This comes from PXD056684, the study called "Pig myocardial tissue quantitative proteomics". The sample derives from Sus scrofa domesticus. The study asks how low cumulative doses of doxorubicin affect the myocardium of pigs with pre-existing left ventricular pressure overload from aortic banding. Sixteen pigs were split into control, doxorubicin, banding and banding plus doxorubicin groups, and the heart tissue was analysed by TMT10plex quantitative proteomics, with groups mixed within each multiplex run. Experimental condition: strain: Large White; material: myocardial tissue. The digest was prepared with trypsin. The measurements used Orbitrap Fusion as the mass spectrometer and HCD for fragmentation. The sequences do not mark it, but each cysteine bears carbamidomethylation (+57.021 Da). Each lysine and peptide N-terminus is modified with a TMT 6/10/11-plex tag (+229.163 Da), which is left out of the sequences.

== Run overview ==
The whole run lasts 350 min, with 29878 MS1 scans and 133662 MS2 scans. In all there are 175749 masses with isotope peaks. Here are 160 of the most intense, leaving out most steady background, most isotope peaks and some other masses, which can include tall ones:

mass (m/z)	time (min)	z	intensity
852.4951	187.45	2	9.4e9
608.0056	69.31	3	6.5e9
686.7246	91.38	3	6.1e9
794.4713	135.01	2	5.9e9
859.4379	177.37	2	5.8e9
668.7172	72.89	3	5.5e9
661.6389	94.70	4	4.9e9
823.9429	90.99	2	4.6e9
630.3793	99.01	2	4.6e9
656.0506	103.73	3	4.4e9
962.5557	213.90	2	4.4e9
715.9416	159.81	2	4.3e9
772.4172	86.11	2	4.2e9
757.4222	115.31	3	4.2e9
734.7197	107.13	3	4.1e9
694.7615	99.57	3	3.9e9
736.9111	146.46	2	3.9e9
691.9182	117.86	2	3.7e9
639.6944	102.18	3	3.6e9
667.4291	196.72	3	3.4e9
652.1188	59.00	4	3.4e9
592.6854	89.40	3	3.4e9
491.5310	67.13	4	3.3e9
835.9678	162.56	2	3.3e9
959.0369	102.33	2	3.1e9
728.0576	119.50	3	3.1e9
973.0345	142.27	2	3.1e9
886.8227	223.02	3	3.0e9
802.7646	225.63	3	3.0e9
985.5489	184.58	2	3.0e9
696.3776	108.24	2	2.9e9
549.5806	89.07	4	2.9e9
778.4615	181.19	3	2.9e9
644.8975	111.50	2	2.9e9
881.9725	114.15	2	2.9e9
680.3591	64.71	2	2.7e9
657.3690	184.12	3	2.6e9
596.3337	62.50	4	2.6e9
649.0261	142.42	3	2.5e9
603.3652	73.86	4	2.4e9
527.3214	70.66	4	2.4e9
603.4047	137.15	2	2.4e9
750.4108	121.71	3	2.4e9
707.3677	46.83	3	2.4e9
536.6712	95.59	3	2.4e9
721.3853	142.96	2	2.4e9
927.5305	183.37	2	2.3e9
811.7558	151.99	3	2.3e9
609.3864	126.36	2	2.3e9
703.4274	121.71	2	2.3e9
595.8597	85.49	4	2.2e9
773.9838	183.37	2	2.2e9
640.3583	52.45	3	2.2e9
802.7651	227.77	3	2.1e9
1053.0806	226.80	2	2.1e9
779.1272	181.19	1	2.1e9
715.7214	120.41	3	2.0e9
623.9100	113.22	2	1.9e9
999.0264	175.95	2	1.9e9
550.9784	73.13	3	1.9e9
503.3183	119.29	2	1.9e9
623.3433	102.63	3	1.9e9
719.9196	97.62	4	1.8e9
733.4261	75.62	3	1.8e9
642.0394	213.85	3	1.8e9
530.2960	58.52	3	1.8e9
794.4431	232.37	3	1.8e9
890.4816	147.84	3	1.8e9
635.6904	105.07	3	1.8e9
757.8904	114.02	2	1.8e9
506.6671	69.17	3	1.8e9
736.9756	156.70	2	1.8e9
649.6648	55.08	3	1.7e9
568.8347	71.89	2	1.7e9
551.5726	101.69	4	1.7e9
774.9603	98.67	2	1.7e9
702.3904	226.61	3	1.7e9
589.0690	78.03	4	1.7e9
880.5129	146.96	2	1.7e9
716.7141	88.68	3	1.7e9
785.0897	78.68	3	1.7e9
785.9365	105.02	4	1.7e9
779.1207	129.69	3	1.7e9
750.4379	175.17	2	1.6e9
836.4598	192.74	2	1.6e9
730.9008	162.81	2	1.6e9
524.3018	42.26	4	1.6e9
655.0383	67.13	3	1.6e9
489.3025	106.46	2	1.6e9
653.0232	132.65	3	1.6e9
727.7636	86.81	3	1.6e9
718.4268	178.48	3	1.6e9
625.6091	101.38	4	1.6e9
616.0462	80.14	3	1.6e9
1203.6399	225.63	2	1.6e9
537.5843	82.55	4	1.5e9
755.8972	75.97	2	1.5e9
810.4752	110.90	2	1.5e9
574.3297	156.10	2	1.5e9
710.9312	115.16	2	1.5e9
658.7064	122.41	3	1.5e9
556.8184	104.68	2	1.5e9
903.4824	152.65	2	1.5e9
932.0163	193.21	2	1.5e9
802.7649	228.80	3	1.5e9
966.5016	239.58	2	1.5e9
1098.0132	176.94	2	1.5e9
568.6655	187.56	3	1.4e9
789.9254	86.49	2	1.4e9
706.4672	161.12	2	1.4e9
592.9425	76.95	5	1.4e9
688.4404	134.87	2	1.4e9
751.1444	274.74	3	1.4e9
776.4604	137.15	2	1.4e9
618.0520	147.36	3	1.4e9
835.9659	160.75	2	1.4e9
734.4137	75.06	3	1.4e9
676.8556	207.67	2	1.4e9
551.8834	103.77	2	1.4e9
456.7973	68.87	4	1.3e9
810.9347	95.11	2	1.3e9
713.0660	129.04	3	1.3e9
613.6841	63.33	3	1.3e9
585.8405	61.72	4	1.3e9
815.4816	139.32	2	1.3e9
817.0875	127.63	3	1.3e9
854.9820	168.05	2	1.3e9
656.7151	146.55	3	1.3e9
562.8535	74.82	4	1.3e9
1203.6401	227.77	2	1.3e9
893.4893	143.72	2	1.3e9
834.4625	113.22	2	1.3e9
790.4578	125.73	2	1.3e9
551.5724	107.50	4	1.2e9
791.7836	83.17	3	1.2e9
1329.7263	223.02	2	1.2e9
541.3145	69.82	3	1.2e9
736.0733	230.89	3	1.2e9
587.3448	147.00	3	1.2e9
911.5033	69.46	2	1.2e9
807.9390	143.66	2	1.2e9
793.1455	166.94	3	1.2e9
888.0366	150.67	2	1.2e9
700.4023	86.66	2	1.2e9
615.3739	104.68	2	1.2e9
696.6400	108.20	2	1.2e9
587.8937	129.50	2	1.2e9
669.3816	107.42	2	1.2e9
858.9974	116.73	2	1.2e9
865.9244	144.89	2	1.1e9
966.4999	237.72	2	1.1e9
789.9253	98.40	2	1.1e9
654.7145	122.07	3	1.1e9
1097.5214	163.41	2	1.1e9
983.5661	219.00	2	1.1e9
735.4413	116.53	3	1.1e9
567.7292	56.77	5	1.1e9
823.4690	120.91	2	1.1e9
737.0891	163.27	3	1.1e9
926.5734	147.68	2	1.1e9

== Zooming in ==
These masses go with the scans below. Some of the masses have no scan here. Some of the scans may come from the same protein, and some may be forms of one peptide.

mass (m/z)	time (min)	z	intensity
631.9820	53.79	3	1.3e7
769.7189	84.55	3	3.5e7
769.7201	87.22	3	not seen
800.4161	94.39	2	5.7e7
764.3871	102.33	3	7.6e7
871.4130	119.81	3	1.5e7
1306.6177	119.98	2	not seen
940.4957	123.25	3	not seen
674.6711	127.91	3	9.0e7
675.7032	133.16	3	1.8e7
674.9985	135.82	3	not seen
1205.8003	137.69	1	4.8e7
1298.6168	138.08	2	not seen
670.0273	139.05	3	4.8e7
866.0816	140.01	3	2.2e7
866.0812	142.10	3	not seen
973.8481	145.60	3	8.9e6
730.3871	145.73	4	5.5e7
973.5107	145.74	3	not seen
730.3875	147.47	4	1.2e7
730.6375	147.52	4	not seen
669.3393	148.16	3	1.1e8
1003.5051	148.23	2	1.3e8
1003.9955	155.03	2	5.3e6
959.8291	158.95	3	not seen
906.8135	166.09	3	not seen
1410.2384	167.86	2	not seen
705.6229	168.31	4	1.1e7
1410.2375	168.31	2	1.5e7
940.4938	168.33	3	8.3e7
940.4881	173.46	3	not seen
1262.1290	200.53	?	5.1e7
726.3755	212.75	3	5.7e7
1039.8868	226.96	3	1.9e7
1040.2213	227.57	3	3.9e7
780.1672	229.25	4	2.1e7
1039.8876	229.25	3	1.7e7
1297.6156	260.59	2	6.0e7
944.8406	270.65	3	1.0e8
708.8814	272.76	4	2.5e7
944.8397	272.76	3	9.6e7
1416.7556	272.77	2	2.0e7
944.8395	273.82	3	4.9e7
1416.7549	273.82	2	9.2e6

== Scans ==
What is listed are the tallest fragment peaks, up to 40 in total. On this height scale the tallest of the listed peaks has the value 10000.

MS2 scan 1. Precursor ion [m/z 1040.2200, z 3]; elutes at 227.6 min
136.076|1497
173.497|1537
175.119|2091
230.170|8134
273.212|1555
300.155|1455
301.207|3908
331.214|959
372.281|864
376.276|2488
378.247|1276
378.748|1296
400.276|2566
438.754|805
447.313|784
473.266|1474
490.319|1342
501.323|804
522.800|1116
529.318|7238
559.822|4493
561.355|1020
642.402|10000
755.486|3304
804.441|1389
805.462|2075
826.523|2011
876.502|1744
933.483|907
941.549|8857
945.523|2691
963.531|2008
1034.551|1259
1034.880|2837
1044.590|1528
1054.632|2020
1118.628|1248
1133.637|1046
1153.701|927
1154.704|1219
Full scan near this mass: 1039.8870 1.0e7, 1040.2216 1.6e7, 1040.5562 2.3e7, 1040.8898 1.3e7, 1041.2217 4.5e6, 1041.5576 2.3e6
Identified fragments: y1 +R (175.119) | y3 2+ +KE (331.214) | y7 (1118.628) | y7 2+ (559.822) | b1 +A (301.207) | b2 +V (400.276) | b3 +E (529.318) | b4 +L (642.402) | b5 +L (755.486) | b6 +A (826.523) | b7 +D (941.549) | b8 +I (1054.632) | b9 +V (1153.701) | a1 (273.212) | a2 (372.281) | a3 (501.323) | int. LAD (300.155) | intact tag (230.170) | b9 13C (1154.704)
Sequence: AVELLADIVQNCSLEDSQIEKER selected as M+1
Posterior probability: 90%
Alternative assignments: none
Source protein: Cytochrome b-c1 complex subunit 1, mitochondrial (UQCRC1, A0A8D1YHY6)

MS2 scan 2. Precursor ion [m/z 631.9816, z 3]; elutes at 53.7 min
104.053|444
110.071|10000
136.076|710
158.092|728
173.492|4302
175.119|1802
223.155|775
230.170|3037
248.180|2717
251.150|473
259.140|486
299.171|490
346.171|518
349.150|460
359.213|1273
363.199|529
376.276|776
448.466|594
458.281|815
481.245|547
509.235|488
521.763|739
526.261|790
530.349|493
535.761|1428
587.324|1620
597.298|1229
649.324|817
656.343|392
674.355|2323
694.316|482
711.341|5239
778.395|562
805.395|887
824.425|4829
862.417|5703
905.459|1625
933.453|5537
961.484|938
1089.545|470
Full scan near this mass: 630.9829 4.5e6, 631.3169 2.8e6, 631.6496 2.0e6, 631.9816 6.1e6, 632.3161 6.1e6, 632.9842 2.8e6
Identified fragments: y1 +R (175.119) | y3 +ST (363.199) | y4 +Y (526.261) | y5 +A (597.298) | y6 +N (711.341) | y7 +L (824.425) | y8 +H (961.484) | y8 2+ (481.245) | y10 +GA (1089.545) | b1 +E (359.213) | b2 +V (458.281) | b3 +E (587.324) | b4 +S (674.355) | b5 +M (805.395) | b6 +G (862.417) | b7 +A (933.453) | b8 2+ +H (535.761) | b10 2+ +LN (649.324) | y1-NH3 (158.092) | y2-NH3 (259.140) | y3-NH3 (346.171) | y4-NH3 (509.235) | y6-NH3 (694.316) | b4-H2O (656.343) | a7 (905.459) | int. HL-CO (223.155) | int. HL (251.150) | int. LNA (299.171) | int. NAY (349.150) | imm M (104.053) | imm H (110.071) | imm Y (136.076) | intact tag (230.170)
Sequence: EVESMGAHLNAYSTR
Posterior probability: 99%
Alternative assignments: none
Source protein: Cytochrome b-c1 complex subunit 1, mitochondrial (UQCRC1, A0A8D1YHY6)

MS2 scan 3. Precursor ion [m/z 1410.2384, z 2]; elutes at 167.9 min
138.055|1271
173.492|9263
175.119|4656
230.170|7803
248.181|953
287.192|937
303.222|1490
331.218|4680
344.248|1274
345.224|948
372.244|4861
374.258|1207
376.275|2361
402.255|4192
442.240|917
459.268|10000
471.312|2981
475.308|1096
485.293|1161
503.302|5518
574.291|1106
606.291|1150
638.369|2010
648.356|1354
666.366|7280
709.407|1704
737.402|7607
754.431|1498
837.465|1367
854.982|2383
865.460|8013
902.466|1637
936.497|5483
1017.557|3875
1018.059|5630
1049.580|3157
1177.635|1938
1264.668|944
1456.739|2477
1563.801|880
Identified fragments: y1 +R (175.119) | y3 +GL (345.224) | y4 +N (459.268) | y5 +D (574.291) | y8 +SQL (902.466) | y13 (1456.739) | b1 +T (331.218) | b2 +A (402.255) | b3 +T (503.302) | b4 +Y (666.366) | b5 +A (737.402) | b6 +Q (865.460) | b7 +A (936.497) | b8 +L (1049.580) | b9 +Q (1177.635) | b10 +S (1264.668) | y4-NH3 (442.240) | b3-H2O (485.293) | b4-H2O (648.356) | a1 (303.222) | a2 (374.258) | a3 (475.308) | a4 (638.369) | a5 (709.407) | a6 (837.465) | intact tag (230.170)
Sequence: TATYAQALQSVPETQVSQLDNGLR
Posterior probability: 99%
Alternative assignments: none
Source protein: Cytochrome b-c1 complex subunit 1, mitochondrial (UQCRC1, A0A8D1YHY6)

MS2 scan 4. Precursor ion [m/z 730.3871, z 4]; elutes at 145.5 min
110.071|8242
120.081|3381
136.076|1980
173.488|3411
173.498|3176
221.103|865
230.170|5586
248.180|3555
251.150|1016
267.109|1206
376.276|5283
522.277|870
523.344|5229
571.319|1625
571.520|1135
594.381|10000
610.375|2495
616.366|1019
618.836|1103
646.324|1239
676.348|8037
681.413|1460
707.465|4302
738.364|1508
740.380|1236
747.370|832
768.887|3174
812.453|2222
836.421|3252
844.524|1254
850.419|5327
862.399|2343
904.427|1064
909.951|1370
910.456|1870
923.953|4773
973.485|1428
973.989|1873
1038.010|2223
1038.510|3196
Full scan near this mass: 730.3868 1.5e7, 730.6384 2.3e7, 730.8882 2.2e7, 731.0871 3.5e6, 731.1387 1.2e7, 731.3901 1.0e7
Identified fragments: y1 +K (376.276) | y2 +F (523.344) | y3 +A (594.381) | y4 +L (707.465) | y5 +H (844.524) | b2 +YE (522.277) | b6 2+ (618.836) | b7 2+ +N[Deamidated] (676.348) | b9 2+ +GA (740.380) | b10 2+ +G (768.887) | b11 2+ +Y (850.419) | b12 2+ +F (923.953) | b13 2+ +V (973.485) | b14 2+ +E (1038.010) | int. HL (251.150) | int. EH (267.109) | imm H (110.071) | imm F (120.081) | imm Y (136.076) | intact tag (230.170) | b13 2+ 13C (973.989) | b14 2+ 13C (1038.510)
Sequence: YENEKNN[Deamidated]GAGYFVEHLAFK
Posterior probability: 95%
Alternative assignments: none
Source protein: Cytochrome b-c1 complex subunit 1, mitochondrial (UQCRC1, A0A8D1YHY6)

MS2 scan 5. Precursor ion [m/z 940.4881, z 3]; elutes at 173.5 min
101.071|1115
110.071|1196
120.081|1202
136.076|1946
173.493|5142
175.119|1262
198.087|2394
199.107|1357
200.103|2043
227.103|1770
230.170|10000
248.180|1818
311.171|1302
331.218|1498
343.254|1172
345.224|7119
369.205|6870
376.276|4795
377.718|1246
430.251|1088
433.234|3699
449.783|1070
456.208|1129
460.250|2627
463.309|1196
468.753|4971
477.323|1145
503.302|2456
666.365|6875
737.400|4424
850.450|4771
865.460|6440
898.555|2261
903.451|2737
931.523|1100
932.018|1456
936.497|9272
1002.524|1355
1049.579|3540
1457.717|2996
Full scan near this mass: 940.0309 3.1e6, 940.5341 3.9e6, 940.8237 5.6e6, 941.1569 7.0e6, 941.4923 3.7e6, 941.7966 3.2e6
Same neutral mass as scan 3, at another charge, but 6 min later. The peaks in common include scan 3's b3, b4, b5, b6, b7, b8, y1 and y3.
Identified fragments: y1 +R (175.119) | y3 +GL (345.224) | b1 +T (331.218) | b3 +AT (503.302) | b4 +Y (666.365) | b5 +A (737.400) | b6 +Q (865.460) | b7 +A (936.497) | b8 +L (1049.579) | int. PETQ (456.208) | imm Q (101.071) | imm Y (136.076) | intact tag (230.170)
Sequence: TATYAQALQSVPETQVSQLDNGLR
Posterior probability: 80%
Alternative assignments: TATYAQALQSVPETQVSQLNDGLR, probability 5%
Source protein: Cytochrome b-c1 complex subunit 1, mitochondrial (UQCRC1, A0A8D1YHY6), if the peptide is right

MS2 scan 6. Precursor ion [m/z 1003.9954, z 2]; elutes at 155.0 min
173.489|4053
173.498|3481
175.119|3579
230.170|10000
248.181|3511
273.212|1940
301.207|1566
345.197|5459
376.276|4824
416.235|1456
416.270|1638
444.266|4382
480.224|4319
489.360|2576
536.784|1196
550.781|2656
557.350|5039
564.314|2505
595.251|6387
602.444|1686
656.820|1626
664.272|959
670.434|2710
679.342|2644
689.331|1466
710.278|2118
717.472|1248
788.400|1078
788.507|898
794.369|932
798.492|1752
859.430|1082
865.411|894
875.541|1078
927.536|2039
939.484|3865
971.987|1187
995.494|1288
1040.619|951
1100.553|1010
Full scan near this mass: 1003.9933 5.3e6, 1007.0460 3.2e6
Identified fragments: y1 +R (175.119) | y4 +SSM (480.224) | y5 +D (595.251) | y6 +N[Deamidated] (710.278) | b1 +D (345.197) | b2 +V (444.266) | b3 +I (557.350) | b4 +L (670.434) | b5 +Q (798.492) | b6 +E (927.536) | b7 +L (1040.619) | a2 (416.270) | prec-NH3 2+ (995.494) | intact tag (230.170)
Sequence: DVILQELQEN[Deamidated]DSSMR
Posterior probability: 99%
Alternative assignments: none
Source protein: Cytochrome b-c1 complex subunit 1, mitochondrial (UQCRC1, A0A8D1YHY6)

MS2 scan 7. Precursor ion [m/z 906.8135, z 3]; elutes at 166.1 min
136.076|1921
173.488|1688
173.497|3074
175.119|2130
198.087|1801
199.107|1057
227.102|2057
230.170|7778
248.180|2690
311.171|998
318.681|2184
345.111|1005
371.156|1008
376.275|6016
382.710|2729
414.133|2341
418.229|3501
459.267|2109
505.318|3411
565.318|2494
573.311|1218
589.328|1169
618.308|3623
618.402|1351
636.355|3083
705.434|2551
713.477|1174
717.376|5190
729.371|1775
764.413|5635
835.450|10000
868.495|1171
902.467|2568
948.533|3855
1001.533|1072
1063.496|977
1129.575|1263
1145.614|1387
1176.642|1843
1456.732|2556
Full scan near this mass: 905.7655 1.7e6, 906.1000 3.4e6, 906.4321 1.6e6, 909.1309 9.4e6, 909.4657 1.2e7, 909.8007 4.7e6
Compared with scan 3, the neutral mass is about 101.04 Da lighter. The peaks in common include that scan's y1, y4, y8 and y13. Moved by the same mass: scan 3's b4 to 565.318 (b3 here), b5 to 636.355 (b4 here), b6 to 764.413 (b5 here), b7 to 835.450 (b6 here), b8 to 948.533 (b7 here).
Identified fragments: y1 +R (175.119) | y4 +NGL (459.267) | y8 (902.467) | y9 +V (1001.533) | y13 (1456.732) | b3 +ATY (565.318) | b4 +A (636.355) | b5 +Q (764.413) | b6 +A (835.450) | b7 +L (948.533) | b9-H2O (1145.614) | imm Y (136.076) | intact tag (230.170)
Sequence: ATYAQALQSVPETQVSQLDNGLR
Posterior probability: 99%
Alternative assignments: none
Source protein: Cytochrome b-c1 complex subunit 1, mitochondrial (UQCRC1, A0A8D1YHY6)

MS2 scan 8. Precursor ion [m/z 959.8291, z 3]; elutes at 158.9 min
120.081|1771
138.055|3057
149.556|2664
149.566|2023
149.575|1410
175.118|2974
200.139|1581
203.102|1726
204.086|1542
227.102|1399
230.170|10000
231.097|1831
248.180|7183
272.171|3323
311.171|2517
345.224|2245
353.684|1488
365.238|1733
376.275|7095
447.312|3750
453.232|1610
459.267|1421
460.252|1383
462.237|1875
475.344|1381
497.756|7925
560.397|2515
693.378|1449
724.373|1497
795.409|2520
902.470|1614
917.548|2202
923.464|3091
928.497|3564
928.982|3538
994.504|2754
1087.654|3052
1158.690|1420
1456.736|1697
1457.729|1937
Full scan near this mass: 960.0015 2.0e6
Identified fragments: -
Sequence: no reliable match

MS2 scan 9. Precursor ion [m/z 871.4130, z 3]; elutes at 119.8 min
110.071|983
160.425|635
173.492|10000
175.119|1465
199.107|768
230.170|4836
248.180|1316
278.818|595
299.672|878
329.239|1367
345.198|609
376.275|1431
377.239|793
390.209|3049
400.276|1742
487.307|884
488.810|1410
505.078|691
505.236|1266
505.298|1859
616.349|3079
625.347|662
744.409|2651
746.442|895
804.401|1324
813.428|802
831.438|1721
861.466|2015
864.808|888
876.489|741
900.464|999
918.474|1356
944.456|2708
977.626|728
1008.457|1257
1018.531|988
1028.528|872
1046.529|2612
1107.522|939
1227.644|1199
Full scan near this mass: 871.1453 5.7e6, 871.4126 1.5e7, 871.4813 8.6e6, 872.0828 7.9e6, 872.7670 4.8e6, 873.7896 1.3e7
Identified fragments: y1 +R (175.119) | y4 +AGS (390.209) | y5 +D (505.236) | y7 +WI (804.401) | y9 +GM[Oxidation] (1008.457) | y10 +V (1107.522) | b1 +V (329.239) | b2 +A (400.276) | b3 +S (487.307) | b4 +E (616.349) | b5 +Q (744.409) | b6 +S (831.438) | b7 +S (918.474) | b8 +Q (1046.529) | y9-CH4SO (944.456) | b6-H2O (813.428) | b7-H2O (900.464) | b8-H2O (1028.528) | a8 (1018.531) | int. PT (199.107) | intact tag (230.170)
Sequence: VASEQSSQPTCTVGM[Oxidation]WIDAGSR
Posterior probability: 99%
Alternative assignments: none
Source protein: Cytochrome b-c1 complex subunit 1, mitochondrial (UQCRC1, A0A8D1YHY6)

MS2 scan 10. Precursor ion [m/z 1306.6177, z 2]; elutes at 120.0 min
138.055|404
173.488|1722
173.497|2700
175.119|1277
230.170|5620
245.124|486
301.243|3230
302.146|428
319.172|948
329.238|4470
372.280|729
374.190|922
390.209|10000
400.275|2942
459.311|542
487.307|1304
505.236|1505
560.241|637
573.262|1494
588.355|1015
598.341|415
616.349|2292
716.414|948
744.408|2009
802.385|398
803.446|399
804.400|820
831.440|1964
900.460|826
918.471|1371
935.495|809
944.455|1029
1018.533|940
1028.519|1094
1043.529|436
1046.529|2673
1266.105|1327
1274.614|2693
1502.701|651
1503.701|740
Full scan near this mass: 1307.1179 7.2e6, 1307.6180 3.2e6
The same neutral mass as scan 9, in a different charge state and at about the same time. The peaks in common include that scan's b5, b6, b7, b8, y1, y4, y5 and y7.
Identified fragments: y1 +R (175.119) | y3 +GS (319.172) | y4 +A (390.209) | y5 +D (505.236) | y7 +WI (804.400) | b1 +V (329.238) | b2 +A (400.275) | b3 +S (487.307) | b4 +E (616.349) | b5 +Q (744.408) | b6 +S (831.440) | b7 +S (918.471) | b8 +Q (1046.529) | y2-NH3 (245.124) | y3-NH3 (302.146) | y9-CH4SO (944.455) | y10-CH4SO (1043.529) | y14-CH4SO (1502.701) | b4-H2O (598.341) | b7-H2O (900.460) | b8-H2O (1028.519) | a1 (301.243) | a2 (372.280) | a3 (459.311) | a4 (588.355) | a5 (716.414) | a6 (803.446) | a8 (1018.533) | prec-CH4SO 2+ (1274.614) | intact tag (230.170) | y14-CH4SO 13C (1503.701)
Sequence: VASEQSSQPTCTVGM[Oxidation]WIDAGSR
Posterior probability: 99%
Alternative assignments: none
Source protein: Cytochrome b-c1 complex subunit 1, mitochondrial (UQCRC1, A0A8D1YHY6)

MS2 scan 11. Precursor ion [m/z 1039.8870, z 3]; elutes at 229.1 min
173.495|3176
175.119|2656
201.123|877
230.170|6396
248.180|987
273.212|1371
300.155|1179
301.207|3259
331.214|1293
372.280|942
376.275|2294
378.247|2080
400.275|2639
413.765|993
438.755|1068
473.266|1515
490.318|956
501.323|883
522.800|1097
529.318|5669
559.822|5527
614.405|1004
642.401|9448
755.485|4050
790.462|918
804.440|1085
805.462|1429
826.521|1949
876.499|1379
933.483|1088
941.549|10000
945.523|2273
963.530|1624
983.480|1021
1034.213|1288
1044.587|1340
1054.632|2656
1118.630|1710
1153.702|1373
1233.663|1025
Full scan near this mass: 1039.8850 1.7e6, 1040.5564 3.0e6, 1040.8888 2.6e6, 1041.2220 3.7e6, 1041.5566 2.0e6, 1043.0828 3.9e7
Identified fragments: y1 +R (175.119) | y3 2+ +KE (331.214) | y4 +E (790.462) | y7 +SQI (1118.630) | y7 2+ (559.822) | y8 +D (1233.663) | b1 +A (301.207) | b2 +V (400.275) | b3 +E (529.318) | b4 +L (642.401) | b5 +L (755.485) | b6 +A (826.521) | b7 +D (941.549) | b8 +I (1054.632) | b9 +V (1153.702) | a1 (273.212) | a2 (372.280) | a3 (501.323) | a4 (614.405) | prec-NH3 3+ (1034.213) | int. SL (201.123) | int. LAD (300.155) | intact tag (230.170)
Sequence: AVELLADIVQNCSLEDSQIEKER
Posterior probability: 99%
Alternative assignments: none
Source protein: Cytochrome b-c1 complex subunit 1, mitochondrial (UQCRC1, A0A8D1YHY6)

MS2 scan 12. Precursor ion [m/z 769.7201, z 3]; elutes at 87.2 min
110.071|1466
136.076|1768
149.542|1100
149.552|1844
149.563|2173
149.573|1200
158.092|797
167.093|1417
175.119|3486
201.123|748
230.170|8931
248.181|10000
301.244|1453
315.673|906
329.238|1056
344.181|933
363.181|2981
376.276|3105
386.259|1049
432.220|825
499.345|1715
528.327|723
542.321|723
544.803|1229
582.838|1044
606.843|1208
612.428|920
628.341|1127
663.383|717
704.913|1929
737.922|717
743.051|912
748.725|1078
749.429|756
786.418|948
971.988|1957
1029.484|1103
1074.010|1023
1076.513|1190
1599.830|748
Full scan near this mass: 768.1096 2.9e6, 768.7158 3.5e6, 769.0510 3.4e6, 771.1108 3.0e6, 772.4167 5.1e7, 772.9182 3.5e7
Identified fragments: y1 +R (175.119) | b3 2+ +ERD (315.673) | b7 2+ (542.321) | b8 2+ +E (606.843) | b9 2+ +L (663.383) | y1-NH3 (158.092) | y4-CH4SO (432.220) | intact tag (230.170)
Sequence: ERDVILQELQENDSSM[Oxidation]R
Posterior probability: 90%
Alternative assignments: none
Source protein: Cytochrome b-c1 complex subunit 1, mitochondrial (UQCRC1, A0A8D1YHY6)

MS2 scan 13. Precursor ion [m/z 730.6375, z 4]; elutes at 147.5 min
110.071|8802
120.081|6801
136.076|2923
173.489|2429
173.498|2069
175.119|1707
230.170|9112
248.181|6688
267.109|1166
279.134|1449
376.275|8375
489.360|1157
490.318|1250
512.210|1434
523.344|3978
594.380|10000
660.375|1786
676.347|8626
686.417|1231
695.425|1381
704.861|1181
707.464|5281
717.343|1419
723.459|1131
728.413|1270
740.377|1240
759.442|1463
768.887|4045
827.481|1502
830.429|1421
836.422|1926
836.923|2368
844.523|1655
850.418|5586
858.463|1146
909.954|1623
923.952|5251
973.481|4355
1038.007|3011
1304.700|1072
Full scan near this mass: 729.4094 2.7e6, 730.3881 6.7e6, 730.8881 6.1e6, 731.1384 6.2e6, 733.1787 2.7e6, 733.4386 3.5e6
Identified fragments: y1 +K (376.275) | y2 +F (523.344) | y3 +A (594.380) | y4 +L (707.464) | y5 +H (844.523) | b7 2+ (676.347) | b8 2+ +G (704.861) | b9 2+ +A (740.377) | b10 2+ +G (768.887) | b11 2+ +Y (850.418) | b12 2+ +F (923.952) | b13 2+ +V (973.481) | b14 2+ +E (1038.007) | int. EH (267.109) | imm H (110.071) | imm F (120.081) | imm Y (136.076) | intact tag (230.170)
Sequence: YENEKNN[Deamidated]GAGYFVEHLAFK selected as M+1
Posterior probability: 65%
Alternative assignments: YEN[Deamidated]EKNNGAGYFVEHLAFK selected as M+1, probability 10%; YENEKN[Deamidated]NGAGYFVEHLAFK selected as M+1, probability 5%
Source protein: Cytochrome b-c1 complex subunit 1, mitochondrial (UQCRC1, A0A8D1YHY6)

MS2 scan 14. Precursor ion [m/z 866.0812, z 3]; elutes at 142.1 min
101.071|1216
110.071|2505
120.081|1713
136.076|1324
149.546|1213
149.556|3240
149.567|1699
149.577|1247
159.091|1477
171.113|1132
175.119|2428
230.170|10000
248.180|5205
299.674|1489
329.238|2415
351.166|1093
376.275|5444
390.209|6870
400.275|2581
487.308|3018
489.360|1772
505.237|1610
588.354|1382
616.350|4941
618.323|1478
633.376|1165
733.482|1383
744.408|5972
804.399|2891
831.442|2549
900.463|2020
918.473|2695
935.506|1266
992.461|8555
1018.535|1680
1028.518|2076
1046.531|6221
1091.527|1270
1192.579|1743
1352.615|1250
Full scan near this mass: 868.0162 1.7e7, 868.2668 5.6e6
Against scan 9, this peptide measures about 16.00 Da lighter. Shared peaks include scan 9's b5, b6, b7, b8, y1, y4, y5 and y7. Shifted by that mass: that scan's y9 to 992.461, y10 to 1091.527.
Identified fragments: y1 +R (175.119) | y4 +AGS (390.209) | y5 +D (505.237) | y6 +I (618.323) | y7 +W (804.399) | y9 +GM (992.461) | y10 +V (1091.527) | y11 +T (1192.579) | y12 +C (1352.615) | b1 +V (329.238) | b2 +A (400.275) | b3 +S (487.308) | b4 +E (616.350) | b5 +Q (744.408) | b6 +S (831.442) | b7 +S (918.473) | b8 +Q (1046.531) | b7-H2O (900.463) | b8-H2O (1028.518) | a4 (588.354) | a8 (1018.535) | imm Q (101.071) | imm W (159.091) | intact tag (230.170)
Sequence: VASEQSSQPTCTVGMWIDAGSR
Posterior probability: 99%
Alternative assignments: none
Source protein: Cytochrome b-c1 complex subunit 1, mitochondrial (UQCRC1, A0A8D1YHY6)

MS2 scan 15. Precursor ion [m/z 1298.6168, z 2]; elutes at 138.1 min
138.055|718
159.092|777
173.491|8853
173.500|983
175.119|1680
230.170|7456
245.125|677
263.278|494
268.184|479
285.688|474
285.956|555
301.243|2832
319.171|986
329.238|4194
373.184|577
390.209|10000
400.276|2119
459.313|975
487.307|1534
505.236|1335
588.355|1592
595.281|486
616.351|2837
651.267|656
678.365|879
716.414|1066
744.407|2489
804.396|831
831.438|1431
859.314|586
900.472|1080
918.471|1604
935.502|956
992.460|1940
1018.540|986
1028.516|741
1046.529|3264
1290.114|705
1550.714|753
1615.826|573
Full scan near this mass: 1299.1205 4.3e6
The same neutral mass as scan 14, at another charge, but 4 min earlier. The peaks in common include scan 14's b6, b7, b8, y1, y4, y5, y7 and y9.
Identified fragments: y1 +R (175.119) | y3 +GS (319.171) | y4 +A (390.209) | y5 +D (505.236) | y7 +WI (804.396) | y9 +GM (992.460) | y14 (1550.714) | b1 +V (329.238) | b2 +A (400.276) | b3 +S (487.307) | b4 +E (616.351) | b5 +Q (744.407) | b6 +S (831.438) | b7 +S (918.471) | b8 +Q (1046.529) | y2-NH3 (245.125) | y4-NH3 (373.184) | b8-H2O (1028.516) | a1 (301.243) | a3 (459.313) | a4 (588.355) | a5 (716.414) | a8 (1018.540) | prec-NH3 2+ (1290.114) | imm W (159.092) | intact tag (230.170)
Sequence: VASEQSSQPTCTVGMWIDAGSR
Posterior probability: 99%
Alternative assignments: none
Source protein: Cytochrome b-c1 complex subunit 1, mitochondrial (UQCRC1, A0A8D1YHY6)

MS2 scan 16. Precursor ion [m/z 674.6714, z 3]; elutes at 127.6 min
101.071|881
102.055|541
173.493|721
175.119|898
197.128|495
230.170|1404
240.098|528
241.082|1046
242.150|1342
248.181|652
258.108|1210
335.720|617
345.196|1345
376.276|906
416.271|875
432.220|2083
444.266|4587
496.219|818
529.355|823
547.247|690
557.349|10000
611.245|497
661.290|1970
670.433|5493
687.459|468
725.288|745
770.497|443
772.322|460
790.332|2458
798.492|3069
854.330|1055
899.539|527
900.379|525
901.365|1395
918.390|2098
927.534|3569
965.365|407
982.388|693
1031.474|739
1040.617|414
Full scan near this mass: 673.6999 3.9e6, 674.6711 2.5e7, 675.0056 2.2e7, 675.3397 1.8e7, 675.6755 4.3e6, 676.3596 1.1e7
Against scan 6, this peptide measures about 15.02 Da heavier. The peaks in common include that scan's b1, b2, b3, b4, b5, b6, b7 and y1. Shifted by that mass: scan 6's y6 to 725.288.
Identified fragments: y1 +R (175.119) | y4 +SSM[Oxidation] (496.219) | y5 +D (611.245) | y6 +N (725.288) | y7 +E (854.330) | y8 +Q (982.388) | b1 +D (345.196) | b2 +V (444.266) | b3 +I (557.349) | b4 +L (670.433) | b5 +Q (798.492) | b6 +E (927.534) | b7 +L (1040.617) | y4-CH4SO (432.220) | y4-NH3 2+ (240.098) | y5-CH4SO (547.247) | y6-CH4SO (661.290) | y7-CH4SO (790.332) | y8-CH4SO (918.390) | y8-NH3 (965.365) | y9-CH4SO (1031.474) | a2 (416.271) | a3 (529.355) | a5 (770.497) | a6 (899.539) | int. LQ (242.150) | int. QE (258.108) | imm Q (101.071) | imm E (102.055) | intact tag (230.170)
Sequence: DVILQELQENDSSM[Oxidation]R
Posterior probability: 99%
Alternative assignments: none
Source protein: Cytochrome b-c1 complex subunit 1, mitochondrial (UQCRC1, A0A8D1YHY6)

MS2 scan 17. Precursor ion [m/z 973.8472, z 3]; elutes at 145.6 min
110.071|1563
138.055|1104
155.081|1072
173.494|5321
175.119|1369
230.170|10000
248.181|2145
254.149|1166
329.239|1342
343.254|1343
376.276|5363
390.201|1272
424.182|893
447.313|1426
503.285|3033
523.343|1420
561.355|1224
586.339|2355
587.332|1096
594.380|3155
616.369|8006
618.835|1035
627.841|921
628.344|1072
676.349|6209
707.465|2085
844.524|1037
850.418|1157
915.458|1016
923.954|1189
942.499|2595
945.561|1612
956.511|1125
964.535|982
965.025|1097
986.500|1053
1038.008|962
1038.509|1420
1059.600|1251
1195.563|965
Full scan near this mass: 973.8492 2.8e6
Identified fragments: y1 +K (376.276) | y2 +F (523.343) | y3 +A (594.380) | y4 +L (707.465) | y5 +H (844.524) | b6 2+ (618.835) | b7 2+ +N[Deamidated] (676.349) | b11 2+ (850.418) | b12 2+ +F (923.954) | b14 2+ +VE (1038.008) | int. KNN[Deamidated] (587.332) | imm H (110.071) | intact tag (230.170) | b14 2+ 13C (1038.509)
Sequence: YENEKNN[Deamidated]GAGYFVEHLAFK selected as M+1
Posterior probability: 90%
Alternative assignments: none
Source protein: Cytochrome b-c1 complex subunit 1, mitochondrial (UQCRC1, A0A8D1YHY6)

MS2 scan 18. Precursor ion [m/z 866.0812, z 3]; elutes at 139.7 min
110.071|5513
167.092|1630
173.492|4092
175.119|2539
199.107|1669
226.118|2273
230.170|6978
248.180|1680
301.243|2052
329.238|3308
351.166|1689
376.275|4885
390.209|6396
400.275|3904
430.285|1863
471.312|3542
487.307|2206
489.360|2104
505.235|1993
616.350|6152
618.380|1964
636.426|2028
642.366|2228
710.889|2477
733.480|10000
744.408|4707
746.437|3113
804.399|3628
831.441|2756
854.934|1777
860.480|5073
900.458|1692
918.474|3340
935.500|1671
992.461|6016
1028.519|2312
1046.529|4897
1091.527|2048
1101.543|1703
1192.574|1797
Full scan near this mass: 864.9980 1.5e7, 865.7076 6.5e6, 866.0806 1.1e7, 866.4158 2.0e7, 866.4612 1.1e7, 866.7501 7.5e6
The same precursor as scan 14, but 2 min earlier. The peaks in common include scan 14's b8, y1, y4, y5, y7, y9, y10 and y11.
Identified fragments: y1 +R (175.119) | y4 +AGS (390.209) | y5 +D (505.235) | y7 +WI (804.399) | y9 +GM (992.461) | y10 +V (1091.527) | y11 +T (1192.574) | b1 +V (329.238) | b2 +A (400.275) | b3 +S (487.307) | b4 +E (616.350) | b5 +Q (744.408) | b6 +S (831.441) | b7 +S (918.474) | b8 +Q (1046.529) | b7-H2O (900.458) | b8-H2O (1028.519) | a1 (301.243) | int. PT (199.107) | int. QP (226.118) | intact tag (230.170)
Sequence: VASEQSSQPTCTVGMWIDAGSR
Posterior probability: 99%
Alternative assignments: none
Source protein: Cytochrome b-c1 complex subunit 1, mitochondrial (UQCRC1, A0A8D1YHY6)

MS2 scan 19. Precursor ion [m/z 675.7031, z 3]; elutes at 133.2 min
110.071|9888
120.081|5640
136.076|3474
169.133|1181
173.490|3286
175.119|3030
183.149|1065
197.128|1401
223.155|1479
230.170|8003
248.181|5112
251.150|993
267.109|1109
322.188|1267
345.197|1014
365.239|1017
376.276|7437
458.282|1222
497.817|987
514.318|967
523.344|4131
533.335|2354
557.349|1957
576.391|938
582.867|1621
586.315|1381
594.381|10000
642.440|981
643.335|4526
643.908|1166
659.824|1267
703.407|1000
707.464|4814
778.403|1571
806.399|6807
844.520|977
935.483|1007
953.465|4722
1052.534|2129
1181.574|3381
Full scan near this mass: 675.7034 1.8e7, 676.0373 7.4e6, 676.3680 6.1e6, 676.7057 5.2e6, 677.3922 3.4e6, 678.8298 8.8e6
Compared with scan 4, this peptide measures about 893.43 Da lighter. Recurring here: that scan's y1, y2, y3, y4 and y5.
Identified fragments: y1 +K (376.276) | y2 +F (523.344) | y3 +A (594.381) | y4 +L (707.464) | y5 +H (844.520) | b4 (586.315) | b5 +G (643.335) | b6 +Y (806.399) | b7 +F (953.465) | b8 +V (1052.534) | b9 +E (1181.574) | b10 2+ +H (659.824) | a6 (778.403) | int. HL-CO (223.155) | int. HL (251.150) | int. EH (267.109) | int. HLA (322.188) | imm H (110.071) | imm F (120.081) | imm Y (136.076) | intact tag (230.170)
Sequence: NNGAGYFVEHLAFK
Posterior probability: 99%
Alternative assignments: none
Source protein: Cytochrome b-c1 complex subunit 1, mitochondrial (UQCRC1, A0A8D1YHY6)

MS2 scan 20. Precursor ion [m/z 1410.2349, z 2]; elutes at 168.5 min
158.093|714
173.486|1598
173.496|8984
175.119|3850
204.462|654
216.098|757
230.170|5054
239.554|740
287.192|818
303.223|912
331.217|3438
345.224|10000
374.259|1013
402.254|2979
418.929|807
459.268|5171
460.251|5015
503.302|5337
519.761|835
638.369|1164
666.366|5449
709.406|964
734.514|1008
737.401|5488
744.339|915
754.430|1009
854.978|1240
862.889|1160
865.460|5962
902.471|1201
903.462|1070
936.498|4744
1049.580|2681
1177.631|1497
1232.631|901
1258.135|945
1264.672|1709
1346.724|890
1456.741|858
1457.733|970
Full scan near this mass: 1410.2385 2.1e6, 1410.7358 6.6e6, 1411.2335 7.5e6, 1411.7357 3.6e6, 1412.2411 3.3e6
The same precursor as scan 3. The peaks in common include that scan's b8, b9, b10, y1, y3, y4, y8 and y13.
Identified fragments: y1 +R (175.119) | y3 +GL (345.224) | y4 +N (459.268) | y8 (902.471) | y13 (1456.741) | b1 +T (331.217) | b2 +A (402.254) | b3 +T (503.302) | b4 +Y (666.366) | b5 +A (737.401) | b6 +Q (865.460) | b7 +A (936.498) | b8 +L (1049.580) | b9 +Q (1177.631) | b10 +S (1264.672) | y1-NH3 (158.093) | b11-NH3 (1346.724) | a1 (303.223) | a2 (374.259) | a4 (638.369) | a5 (709.406) | int. QS (216.098) | intact tag (230.170) | y13 13C (1457.733)
Sequence: TATYAQALQSVPETQVSQLDNGLR
Posterior probability: 99%
Alternative assignments: none
Source protein: Cytochrome b-c1 complex subunit 1, mitochondrial (UQCRC1, A0A8D1YHY6)

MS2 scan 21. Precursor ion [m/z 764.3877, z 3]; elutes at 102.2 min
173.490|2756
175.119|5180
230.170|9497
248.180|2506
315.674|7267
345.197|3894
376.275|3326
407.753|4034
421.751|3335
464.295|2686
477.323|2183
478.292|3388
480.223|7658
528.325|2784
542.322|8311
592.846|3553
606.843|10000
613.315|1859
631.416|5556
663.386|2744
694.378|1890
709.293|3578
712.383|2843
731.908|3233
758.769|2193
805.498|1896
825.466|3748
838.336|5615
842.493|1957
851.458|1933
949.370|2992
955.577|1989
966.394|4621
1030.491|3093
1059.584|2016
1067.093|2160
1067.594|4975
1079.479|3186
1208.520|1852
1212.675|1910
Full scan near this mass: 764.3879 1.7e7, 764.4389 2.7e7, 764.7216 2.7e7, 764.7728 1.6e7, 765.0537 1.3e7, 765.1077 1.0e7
Relative to scan 12, this peptide measures about 16.00 Da lighter. Shared peaks include that scan's b3 2+, b7 2+, b8 2+, b9 2+ and y1.
Identified fragments: y1 +R (175.119) | y4 +SSM (480.223) | y6 +ND (709.293) | y7 +E (838.336) | y8 +Q (966.394) | y9 +L (1079.479) | y10 +E (1208.520) | b3 2+ +ERD (315.674) | b5 +VI (842.493) | b5 2+ (421.751) | b6 +L (955.577) | b6 2+ (478.292) | b7 2+ +Q (542.322) | b8 +E (1212.675) | b8 2+ (606.843) | b9 2+ +L (663.386) | y8-NH3 (949.370) | b3-NH3 (613.315) | b4-NH3 (712.383) | b5-NH3 (825.466) | intact tag (230.170)
Sequence: ERDVILQELQENDSSMR
Posterior probability: 99%
Alternative assignments: none
Source protein: Cytochrome b-c1 complex subunit 1, mitochondrial (UQCRC1, A0A8D1YHY6)

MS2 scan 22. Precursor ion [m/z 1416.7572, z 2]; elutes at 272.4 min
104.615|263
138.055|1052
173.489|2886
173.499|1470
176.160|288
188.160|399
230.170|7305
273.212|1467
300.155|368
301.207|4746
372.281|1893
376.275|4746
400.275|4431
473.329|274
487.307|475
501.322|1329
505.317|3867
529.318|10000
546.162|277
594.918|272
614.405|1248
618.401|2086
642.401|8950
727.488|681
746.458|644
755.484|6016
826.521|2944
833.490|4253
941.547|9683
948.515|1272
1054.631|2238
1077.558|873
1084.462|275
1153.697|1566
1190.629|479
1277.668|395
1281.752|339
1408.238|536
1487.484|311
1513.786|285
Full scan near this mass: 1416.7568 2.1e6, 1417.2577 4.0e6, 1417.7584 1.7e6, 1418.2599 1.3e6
Against scan 11, this peptide measures about 285.14 Da lighter. Shared peaks include that scan's b2, b3, b4, b5, b6, b7, b8 and b9. Moved by the same mass: that scan's y4 to 505.317 (y2 here), y7 to 833.490 (y5 here), y8 to 948.515 (y6 here).
Identified fragments: y1 +K (376.275) | y2 +E (505.317) | y3 +I (618.401) | y4 +Q (746.458) | y5 +S (833.490) | y6 +D (948.515) | y7 +E (1077.558) | y9 +SL (1277.668) | b1 +A (301.207) | b2 +V (400.275) | b3 +E (529.318) | b4 +L (642.401) | b5 +L (755.484) | b6 +A (826.521) | b7 +D (941.547) | b8 +I (1054.631) | b9 +V (1153.697) | b10 +Q (1281.752) | y2-H2O (487.307) | a1 (273.212) | a2 (372.281) | a3 (501.322) | a4 (614.405) | a5 (727.488) | prec-NH3 2+ (1408.238) | int. LAD (300.155) | intact tag (230.170)
Sequence: AVELLADIVQNCSLEDSQIEK
Posterior probability: 99%
Alternative assignments: none
Source protein: Cytochrome b-c1 complex subunit 1, mitochondrial (UQCRC1, A0A8D1YHY6)

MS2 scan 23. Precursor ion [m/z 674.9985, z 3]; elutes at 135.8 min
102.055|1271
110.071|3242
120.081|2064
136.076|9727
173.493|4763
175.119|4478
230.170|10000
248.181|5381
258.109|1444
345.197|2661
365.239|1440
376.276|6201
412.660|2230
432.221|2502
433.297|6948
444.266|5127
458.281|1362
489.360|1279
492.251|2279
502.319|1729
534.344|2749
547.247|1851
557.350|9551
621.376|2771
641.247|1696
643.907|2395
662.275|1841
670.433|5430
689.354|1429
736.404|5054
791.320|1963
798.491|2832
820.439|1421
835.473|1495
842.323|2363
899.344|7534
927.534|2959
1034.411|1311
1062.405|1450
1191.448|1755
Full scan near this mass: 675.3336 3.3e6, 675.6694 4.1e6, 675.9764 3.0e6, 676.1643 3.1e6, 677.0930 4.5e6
Against scan 16, the neutral mass is about 0.98 Da heavier. Shared peaks include scan 16's b1, b2, b3, b4, b5, b6 and y1.
Identified fragments: y1 +R (175.119) | b1 +D (345.197) | b2 +V (444.266) | b3 +I (557.350) | b4 +L (670.433) | b5 +Q (798.491) | b6 +E (927.534) | y4-CH4SO (432.221) | y5-CH4SO (547.247) | y6-CH4SO (662.275) | y7-CH4SO (791.320) | imm E (102.055) | intact tag (230.170)
Sequence: DVILQELQEN[Deamidated]DSSM[Oxidation]R
Posterior probability: 65%
Alternative assignments: DVILQELQ[Deamidated]ENDSSM[Oxidation]R, probability 25%
Source protein: Cytochrome b-c1 complex subunit 1, mitochondrial (UQCRC1, A0A8D1YHY6)

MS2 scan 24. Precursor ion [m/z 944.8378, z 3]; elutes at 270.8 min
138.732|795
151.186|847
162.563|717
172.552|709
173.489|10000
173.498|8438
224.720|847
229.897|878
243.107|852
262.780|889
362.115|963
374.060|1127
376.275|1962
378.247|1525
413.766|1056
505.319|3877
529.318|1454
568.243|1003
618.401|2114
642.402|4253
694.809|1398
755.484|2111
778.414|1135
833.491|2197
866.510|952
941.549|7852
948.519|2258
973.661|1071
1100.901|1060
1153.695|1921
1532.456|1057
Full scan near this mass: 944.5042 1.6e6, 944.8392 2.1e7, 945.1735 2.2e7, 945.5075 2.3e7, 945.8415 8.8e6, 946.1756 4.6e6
The same neutral mass as scan 22, at another charge, but 2 min earlier. The peaks in common include scan 22's b5, b7, b9, y1, y2, y3, y5 and y6.
Identified fragments: y1 +K (376.275) | y2 +E (505.319) | y3 +I (618.401) | y5 +SQ (833.491) | y6 +D (948.519) | b3 +AVE (529.318) | b4 +L (642.402) | b5 +L (755.484) | b7 +AD (941.549) | b9 +IV (1153.695) | int. QN (243.107) | int. NCS (362.115)
Sequence: AVELLADIVQNCSLEDSQIEK
Posterior probability: 99%
Alternative assignments: none
Source protein: Cytochrome b-c1 complex subunit 1, mitochondrial (UQCRC1, A0A8D1YHY6)

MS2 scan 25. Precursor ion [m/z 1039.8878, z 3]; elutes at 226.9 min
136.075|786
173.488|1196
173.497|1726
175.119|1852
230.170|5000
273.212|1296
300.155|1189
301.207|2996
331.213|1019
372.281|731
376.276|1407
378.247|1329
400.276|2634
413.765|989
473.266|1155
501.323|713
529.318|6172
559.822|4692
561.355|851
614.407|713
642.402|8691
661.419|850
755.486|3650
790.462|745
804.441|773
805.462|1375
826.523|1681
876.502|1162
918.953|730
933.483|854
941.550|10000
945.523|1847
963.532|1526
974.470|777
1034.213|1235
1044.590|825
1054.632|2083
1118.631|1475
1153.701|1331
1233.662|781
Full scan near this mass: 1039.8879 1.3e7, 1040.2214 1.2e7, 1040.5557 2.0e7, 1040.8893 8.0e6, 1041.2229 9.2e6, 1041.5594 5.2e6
The same precursor as scan 11, but 2 min earlier. Shared peaks include scan 11's b8, b9, y1, y3 2+, y4, y7, y7 2+ and y8.
Identified fragments: y1 +R (175.119) | y3 +KE (661.419) | y3 2+ (331.213) | y4 +E (790.462) | y7 +SQI (1118.631) | y7 2+ (559.822) | y8 +D (1233.662) | y13 2+ (918.953) | b1 +A (301.207) | b2 +V (400.276) | b3 +E (529.318) | b4 +L (642.402) | b5 +L (755.486) | b6 +A (826.523) | b7 +D (941.550) | b8 +I (1054.632) | b9 +V (1153.701) | y14-NH3 2+ (974.470) | a1 (273.212) | a2 (372.281) | a3 (501.323) | a4 (614.407) | prec-NH3 3+ (1034.213) | int. LAD (300.155) | intact tag (230.170)
Sequence: AVELLADIVQNCSLEDSQIEKER
Posterior probability: 99%
Alternative assignments: none
Source protein: Cytochrome b-c1 complex subunit 1, mitochondrial (UQCRC1, A0A8D1YHY6)

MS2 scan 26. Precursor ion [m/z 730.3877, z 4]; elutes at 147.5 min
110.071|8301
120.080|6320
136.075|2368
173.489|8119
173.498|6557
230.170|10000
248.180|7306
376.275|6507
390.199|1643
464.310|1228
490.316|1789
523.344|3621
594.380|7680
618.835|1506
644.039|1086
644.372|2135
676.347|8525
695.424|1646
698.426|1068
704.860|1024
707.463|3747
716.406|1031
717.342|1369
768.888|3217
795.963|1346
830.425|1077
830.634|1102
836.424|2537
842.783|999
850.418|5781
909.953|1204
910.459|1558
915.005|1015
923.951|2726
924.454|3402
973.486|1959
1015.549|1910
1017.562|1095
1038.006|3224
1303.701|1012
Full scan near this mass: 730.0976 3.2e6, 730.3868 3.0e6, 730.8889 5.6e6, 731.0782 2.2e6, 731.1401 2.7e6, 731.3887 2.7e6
Same precursor as scan 4, but 2 min later. Recurring here: scan 4's b11 2+, b12 2+, b13 2+, b14 2+, y1, y2, y3 and y4.
Identified fragments: y1 +K (376.275) | y2 +F (523.344) | y3 +A (594.380) | y4 +L (707.463) | b6 2+ (618.835) | b7 2+ +N[Deamidated] (676.347) | b8 2+ +G (704.860) | b10 2+ +AG (768.888) | b11 2+ +Y (850.418) | b12 2+ +F (923.951) | b13 2+ +V (973.486) | b14 2+ +E (1038.006) | imm H (110.071) | imm F (120.080) | imm Y (136.075) | intact tag (230.170) | b12 2+ 13C (924.454)
Sequence: YENEKNN[Deamidated]GAGYFVEHLAFK
Posterior probability: 95%
Alternative assignments: none
Source protein: Cytochrome b-c1 complex subunit 1, mitochondrial (UQCRC1, A0A8D1YHY6)

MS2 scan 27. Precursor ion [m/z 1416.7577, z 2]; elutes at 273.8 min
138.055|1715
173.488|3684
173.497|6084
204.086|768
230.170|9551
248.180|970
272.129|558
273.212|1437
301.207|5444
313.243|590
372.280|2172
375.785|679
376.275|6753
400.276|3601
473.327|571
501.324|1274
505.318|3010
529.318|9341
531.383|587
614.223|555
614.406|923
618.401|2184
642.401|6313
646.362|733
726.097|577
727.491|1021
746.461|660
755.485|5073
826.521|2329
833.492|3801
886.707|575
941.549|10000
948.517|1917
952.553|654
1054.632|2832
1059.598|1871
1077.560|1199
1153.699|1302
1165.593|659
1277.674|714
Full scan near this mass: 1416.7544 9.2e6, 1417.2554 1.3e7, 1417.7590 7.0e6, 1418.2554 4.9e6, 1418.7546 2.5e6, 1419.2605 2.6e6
Same precursor as scan 22. Shared peaks include that scan's y1, y2, y3, y4, y5, y6, y7 and y9.
Identified fragments: y1 +K (376.275) | y2 +E (505.318) | y3 +I (618.401) | y4 +Q (746.461) | y5 +S (833.492) | y6 +D (948.517) | y7 +E (1077.560) | y9 +SL (1277.674) | b1 +A (301.207) | b2 +V (400.276) | b3 +E (529.318) | b4 +L (642.401) | b5 +L (755.485) | b6 +A (826.521) | b7 +D (941.549) | b8 +I (1054.632) | b9 +V (1153.699) | a1 (273.212) | a2 (372.280) | a3 (501.324) | a4 (614.406) | a5 (727.491) | intact tag (230.170)
Sequence: AVELLADIVQNCSLEDSQIEK
Posterior probability: 99%
Alternative assignments: none
Source protein: Cytochrome b-c1 complex subunit 1, mitochondrial (UQCRC1, A0A8D1YHY6)

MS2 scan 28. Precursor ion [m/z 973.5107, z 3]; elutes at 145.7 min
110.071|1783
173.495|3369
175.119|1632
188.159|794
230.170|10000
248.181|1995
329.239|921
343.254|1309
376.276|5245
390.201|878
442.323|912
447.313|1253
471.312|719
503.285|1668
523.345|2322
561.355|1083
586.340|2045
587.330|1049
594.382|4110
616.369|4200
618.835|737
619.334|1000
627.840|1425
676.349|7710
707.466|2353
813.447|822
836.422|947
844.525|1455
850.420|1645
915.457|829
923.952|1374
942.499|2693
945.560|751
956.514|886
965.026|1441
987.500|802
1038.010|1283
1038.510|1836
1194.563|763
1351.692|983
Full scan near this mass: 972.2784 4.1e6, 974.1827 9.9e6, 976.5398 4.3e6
Same neutral mass as scan 4, at another charge and at about the same time. Recurring here: scan 4's b11 2+, b12 2+, b14 2+, y1, y2, y3, y4 and y5.
Identified fragments: y1 +K (376.276) | y2 +F (523.345) | y3 +A (594.382) | y4 +L (707.466) | y5 +H (844.525) | b6 2+ (618.835) | b7 +N[Deamidated] (1351.692) | b7 2+ (676.349) | b11 2+ (850.420) | b12 2+ +F (923.952) | b14 2+ +VE (1038.010) | imm H (110.071) | intact tag (230.170) | b6 2+ 13C (619.334) | b14 2+ 13C (1038.510)
Sequence: YENEKNN[Deamidated]GAGYFVEHLAFK
Posterior probability: 95%
Alternative assignments: none
Source protein: Cytochrome b-c1 complex subunit 1, mitochondrial (UQCRC1, A0A8D1YHY6)

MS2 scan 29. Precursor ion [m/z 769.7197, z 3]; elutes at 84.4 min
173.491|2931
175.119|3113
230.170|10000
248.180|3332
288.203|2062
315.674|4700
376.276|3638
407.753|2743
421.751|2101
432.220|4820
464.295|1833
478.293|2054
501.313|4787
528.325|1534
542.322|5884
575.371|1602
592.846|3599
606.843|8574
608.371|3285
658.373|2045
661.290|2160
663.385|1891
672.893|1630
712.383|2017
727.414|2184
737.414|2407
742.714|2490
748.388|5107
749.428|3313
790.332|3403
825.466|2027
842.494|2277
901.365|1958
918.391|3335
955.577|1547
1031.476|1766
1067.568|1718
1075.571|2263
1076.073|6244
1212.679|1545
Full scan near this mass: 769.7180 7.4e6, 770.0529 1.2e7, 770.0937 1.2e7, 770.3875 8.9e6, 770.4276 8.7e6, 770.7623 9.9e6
Same precursor as scan 12, but 3 min earlier. The peaks in common include that scan's b3 2+, b7 2+, b8 2+, b9 2+ and y1.
Identified fragments: y1 +R (175.119) | b3 2+ +ERD (315.674) | b5 +VI (842.494) | b5 2+ (421.751) | b6 +L (955.577) | b6 2+ (478.293) | b7 2+ +Q (542.322) | b8 +E (1212.679) | b8 2+ (606.843) | b9 2+ +L (663.385) | b10 2+ +Q (727.414) | y4-CH4SO (432.220) | y6-CH4SO (661.290) | y7-CH4SO (790.332) | y8-CH4SO (918.391) | y9-CH4SO (1031.476) | b4-NH3 (712.383) | b5-NH3 (825.466) | prec-CH4SO 3+ (748.388) | intact tag (230.170)
Sequence: ERDVILQELQENDSSM[Oxidation]R
Posterior probability: 98%
Alternative assignments: none
Source protein: Cytochrome b-c1 complex subunit 1, mitochondrial (UQCRC1, A0A8D1YHY6)

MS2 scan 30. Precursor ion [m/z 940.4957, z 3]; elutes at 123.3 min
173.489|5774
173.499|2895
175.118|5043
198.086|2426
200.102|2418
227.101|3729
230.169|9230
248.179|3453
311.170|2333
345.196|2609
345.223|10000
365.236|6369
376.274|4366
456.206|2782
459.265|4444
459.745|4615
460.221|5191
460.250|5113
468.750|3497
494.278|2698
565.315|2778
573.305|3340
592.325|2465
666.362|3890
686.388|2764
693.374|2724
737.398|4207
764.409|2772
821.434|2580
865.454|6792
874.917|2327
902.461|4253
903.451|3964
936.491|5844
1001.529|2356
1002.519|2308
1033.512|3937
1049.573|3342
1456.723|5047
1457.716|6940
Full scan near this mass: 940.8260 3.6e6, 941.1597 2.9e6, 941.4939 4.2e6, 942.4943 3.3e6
The same neutral mass as scan 3, at another charge, but 45 min earlier. The peaks in common include scan 3's b6, b7, b8, y1, y3, y4, y8 and y13.
Identified fragments: y1 +R (175.118) | y3 +GL (345.223) | y4 +N (459.265) | y8 (902.461) | y9 +V (1001.529) | y13 (1456.723) | b4 (666.362) | b5 +A (737.398) | b6 +Q (865.454) | b7 +A (936.491) | b8 +L (1049.573) | y19-NH3 2+ (1033.512) | int. PETQ (456.206) | intact tag (230.169) | y13 13C (1457.716)
Sequence: TATYAQALQSVPETQVSQLDNGLR
Posterior probability: 90%
Alternative assignments: none
Source protein: Cytochrome b-c1 complex subunit 1, mitochondrial (UQCRC1, A0A8D1YHY6)

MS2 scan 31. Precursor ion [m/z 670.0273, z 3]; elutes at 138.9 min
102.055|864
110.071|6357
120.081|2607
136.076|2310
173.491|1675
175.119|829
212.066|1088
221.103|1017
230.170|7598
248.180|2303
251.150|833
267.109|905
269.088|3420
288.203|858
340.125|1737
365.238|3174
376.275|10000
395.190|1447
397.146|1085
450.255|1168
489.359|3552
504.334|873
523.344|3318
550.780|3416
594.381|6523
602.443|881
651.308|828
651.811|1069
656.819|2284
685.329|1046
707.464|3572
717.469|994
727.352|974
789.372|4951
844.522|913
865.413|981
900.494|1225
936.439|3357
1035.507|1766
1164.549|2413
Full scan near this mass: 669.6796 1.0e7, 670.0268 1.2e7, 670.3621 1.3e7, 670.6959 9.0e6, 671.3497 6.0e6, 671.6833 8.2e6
Identified fragments: y1 +K (376.275) | y2 +F (523.344) | y3 +A (594.381) | y4 +L (707.464) | y5 +H (844.522) | b6 (789.372) | b7 +F (936.439) | b8 +V (1035.507) | b9 +E (1164.549) | b10 2+ +H (651.308) | int. HL (251.150) | int. EH (267.109) | imm E (102.055) | imm H (110.071) | imm F (120.081) | imm Y (136.076) | intact tag (230.170) | b10 2+ 13C (651.811)
Sequence: N[Ammonia-loss]NGAGYFVEHLAFK
Posterior probability: 35%
Alternative assignments: NN[Ammonia-loss]GAGYFVEHLAFK, probability 35%
Source protein: Cytochrome b-c1 complex subunit 1, mitochondrial (UQCRC1, A0A8D1YHY6), if the peptide is right

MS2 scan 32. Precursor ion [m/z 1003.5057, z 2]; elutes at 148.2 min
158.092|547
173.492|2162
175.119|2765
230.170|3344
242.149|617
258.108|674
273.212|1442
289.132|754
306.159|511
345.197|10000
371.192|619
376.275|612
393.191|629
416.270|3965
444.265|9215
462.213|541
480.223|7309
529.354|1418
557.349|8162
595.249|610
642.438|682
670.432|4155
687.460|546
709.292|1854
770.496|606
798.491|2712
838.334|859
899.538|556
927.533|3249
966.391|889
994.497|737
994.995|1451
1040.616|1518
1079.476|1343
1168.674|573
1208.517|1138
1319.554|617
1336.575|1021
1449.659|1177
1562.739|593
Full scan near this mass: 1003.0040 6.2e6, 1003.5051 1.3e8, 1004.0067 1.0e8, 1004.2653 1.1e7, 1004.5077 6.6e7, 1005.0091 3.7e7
Against scan 6, the neutral mass is about 0.98 Da lighter. Shared peaks include that scan's b3, b4, b5, b6, b7, y1, y4 and y5. Moved by the same mass: that scan's y6 to 709.292.
Identified fragments: y1 +R (175.119) | y2 +M (306.159) | y3 +S (393.191) | y4 +S (480.223) | y5 +D (595.249) | y6 +N (709.292) | y7 +E (838.334) | y8 +Q (966.391) | y9 +L (1079.476) | y10 +E (1208.517) | y11 +Q (1336.575) | y12 +L (1449.659) | y13 +I (1562.739) | b1 +D (345.197) | b2 +V (444.265) | b3 +I (557.349) | b4 +L (670.432) | b5 +Q (798.491) | b6 +E (927.533) | b7 +L (1040.616) | b8 +Q (1168.674) | y1-NH3 (158.092) | y2-NH3 (289.132) | y4-H2O (462.213) | y11-NH3 (1319.554) | a2 (416.270) | a3 (529.354) | a4 (642.438) | a5 (770.496) | a6 (899.538) | prec-H2O 2+ (994.497) | prec-NH3 2+ (994.995) | int. LQ (242.149) | int. QE (258.108) | int. LQE (371.192) | intact tag (230.170)
Sequence: DVILQELQENDSSMR
Posterior probability: 99%
Alternative assignments: none
Source protein: Cytochrome b-c1 complex subunit 1, mitochondrial (UQCRC1, A0A8D1YHY6)

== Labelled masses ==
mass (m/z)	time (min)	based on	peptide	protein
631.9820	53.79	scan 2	EVESMGAHLNAYSTR	UQCRC1
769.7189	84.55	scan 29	ERDVILQELQENDSSM[Oxidation]R	UQCRC1
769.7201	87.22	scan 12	ERDVILQELQENDSSM[Oxidation]R	UQCRC1
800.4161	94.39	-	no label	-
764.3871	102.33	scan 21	ERDVILQELQENDSSMR	UQCRC1
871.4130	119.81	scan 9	VASEQSSQPTCTVGM[Oxidation]WIDAGSR	UQCRC1
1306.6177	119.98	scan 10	VASEQSSQPTCTVGM[Oxidation]WIDAGSR	UQCRC1
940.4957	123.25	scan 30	TATYAQALQSVPETQVSQLDNGLR	UQCRC1
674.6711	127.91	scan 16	DVILQELQENDSSM[Oxidation]R	UQCRC1
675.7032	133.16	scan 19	NNGAGYFVEHLAFK	UQCRC1
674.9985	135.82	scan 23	DVILQELQEN[Deamidated]DSSM[Oxidation]R (uncertain)	UQCRC1
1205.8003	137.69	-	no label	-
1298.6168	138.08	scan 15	VASEQSSQPTCTVGMWIDAGSR	UQCRC1
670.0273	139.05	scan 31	N[Ammonia-loss]NGAGYFVEHLAFK (only a guess)	UQCRC1, if the peptide is right
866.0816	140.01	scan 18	VASEQSSQPTCTVGMWIDAGSR	UQCRC1
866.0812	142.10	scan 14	VASEQSSQPTCTVGMWIDAGSR	UQCRC1
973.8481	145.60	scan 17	YENEKNN[Deamidated]GAGYFVEHLAFK selected as M+1	UQCRC1
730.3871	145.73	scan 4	YENEKNN[Deamidated]GAGYFVEHLAFK	UQCRC1
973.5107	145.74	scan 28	YENEKNN[Deamidated]GAGYFVEHLAFK	UQCRC1
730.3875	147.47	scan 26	YENEKNN[Deamidated]GAGYFVEHLAFK	UQCRC1
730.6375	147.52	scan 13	YENEKNN[Deamidated]GAGYFVEHLAFK selected as M+1 (uncertain)	UQCRC1
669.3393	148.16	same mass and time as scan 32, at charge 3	DVILQELQENDSSMR	UQCRC1
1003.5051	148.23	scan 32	DVILQELQENDSSMR	UQCRC1
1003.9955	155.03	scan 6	DVILQELQEN[Deamidated]DSSMR	UQCRC1
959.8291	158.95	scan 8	no label	-
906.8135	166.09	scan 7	ATYAQALQSVPETQVSQLDNGLR	UQCRC1
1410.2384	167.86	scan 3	TATYAQALQSVPETQVSQLDNGLR	UQCRC1
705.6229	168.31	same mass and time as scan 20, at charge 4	TATYAQALQSVPETQVSQLDNGLR	UQCRC1
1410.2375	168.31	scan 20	TATYAQALQSVPETQVSQLDNGLR	UQCRC1
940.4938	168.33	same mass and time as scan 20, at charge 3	TATYAQALQSVPETQVSQLDNGLR	UQCRC1
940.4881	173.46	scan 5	TATYAQALQSVPETQVSQLDNGLR (uncertain)	UQCRC1, if the peptide is right
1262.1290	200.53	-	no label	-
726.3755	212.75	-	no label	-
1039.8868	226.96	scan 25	AVELLADIVQNCSLEDSQIEKER	UQCRC1
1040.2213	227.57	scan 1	AVELLADIVQNCSLEDSQIEKER selected as M+1	UQCRC1
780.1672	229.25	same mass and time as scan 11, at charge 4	AVELLADIVQNCSLEDSQIEKER	UQCRC1
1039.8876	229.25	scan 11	AVELLADIVQNCSLEDSQIEKER	UQCRC1
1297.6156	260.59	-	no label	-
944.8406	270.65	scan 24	AVELLADIVQNCSLEDSQIEK	UQCRC1
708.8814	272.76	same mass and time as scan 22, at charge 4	AVELLADIVQNCSLEDSQIEK	UQCRC1
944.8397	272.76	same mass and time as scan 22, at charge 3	AVELLADIVQNCSLEDSQIEK	UQCRC1
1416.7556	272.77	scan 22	AVELLADIVQNCSLEDSQIEK	UQCRC1
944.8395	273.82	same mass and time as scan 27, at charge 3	AVELLADIVQNCSLEDSQIEK	UQCRC1
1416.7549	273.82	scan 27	AVELLADIVQNCSLEDSQIEK	UQCRC1

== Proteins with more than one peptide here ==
- Scans 1, 2, 3, 4, 6, 7, 9, 10, 11, 12, 13, 14, 15, 16, 17, 18, 19, 20, 21, 22, 23, 24, 25, 26, 27, 28, 29, 30 and 32: 10 peptides of Cytochrome b-c1 complex subunit 1, mitochondrial (UQCRC1, A0A8D1YHY6). These scans cover residues 36-100, 113-127 and 144-181 of its 527 residues. Scans 5 and 31 may belong here too.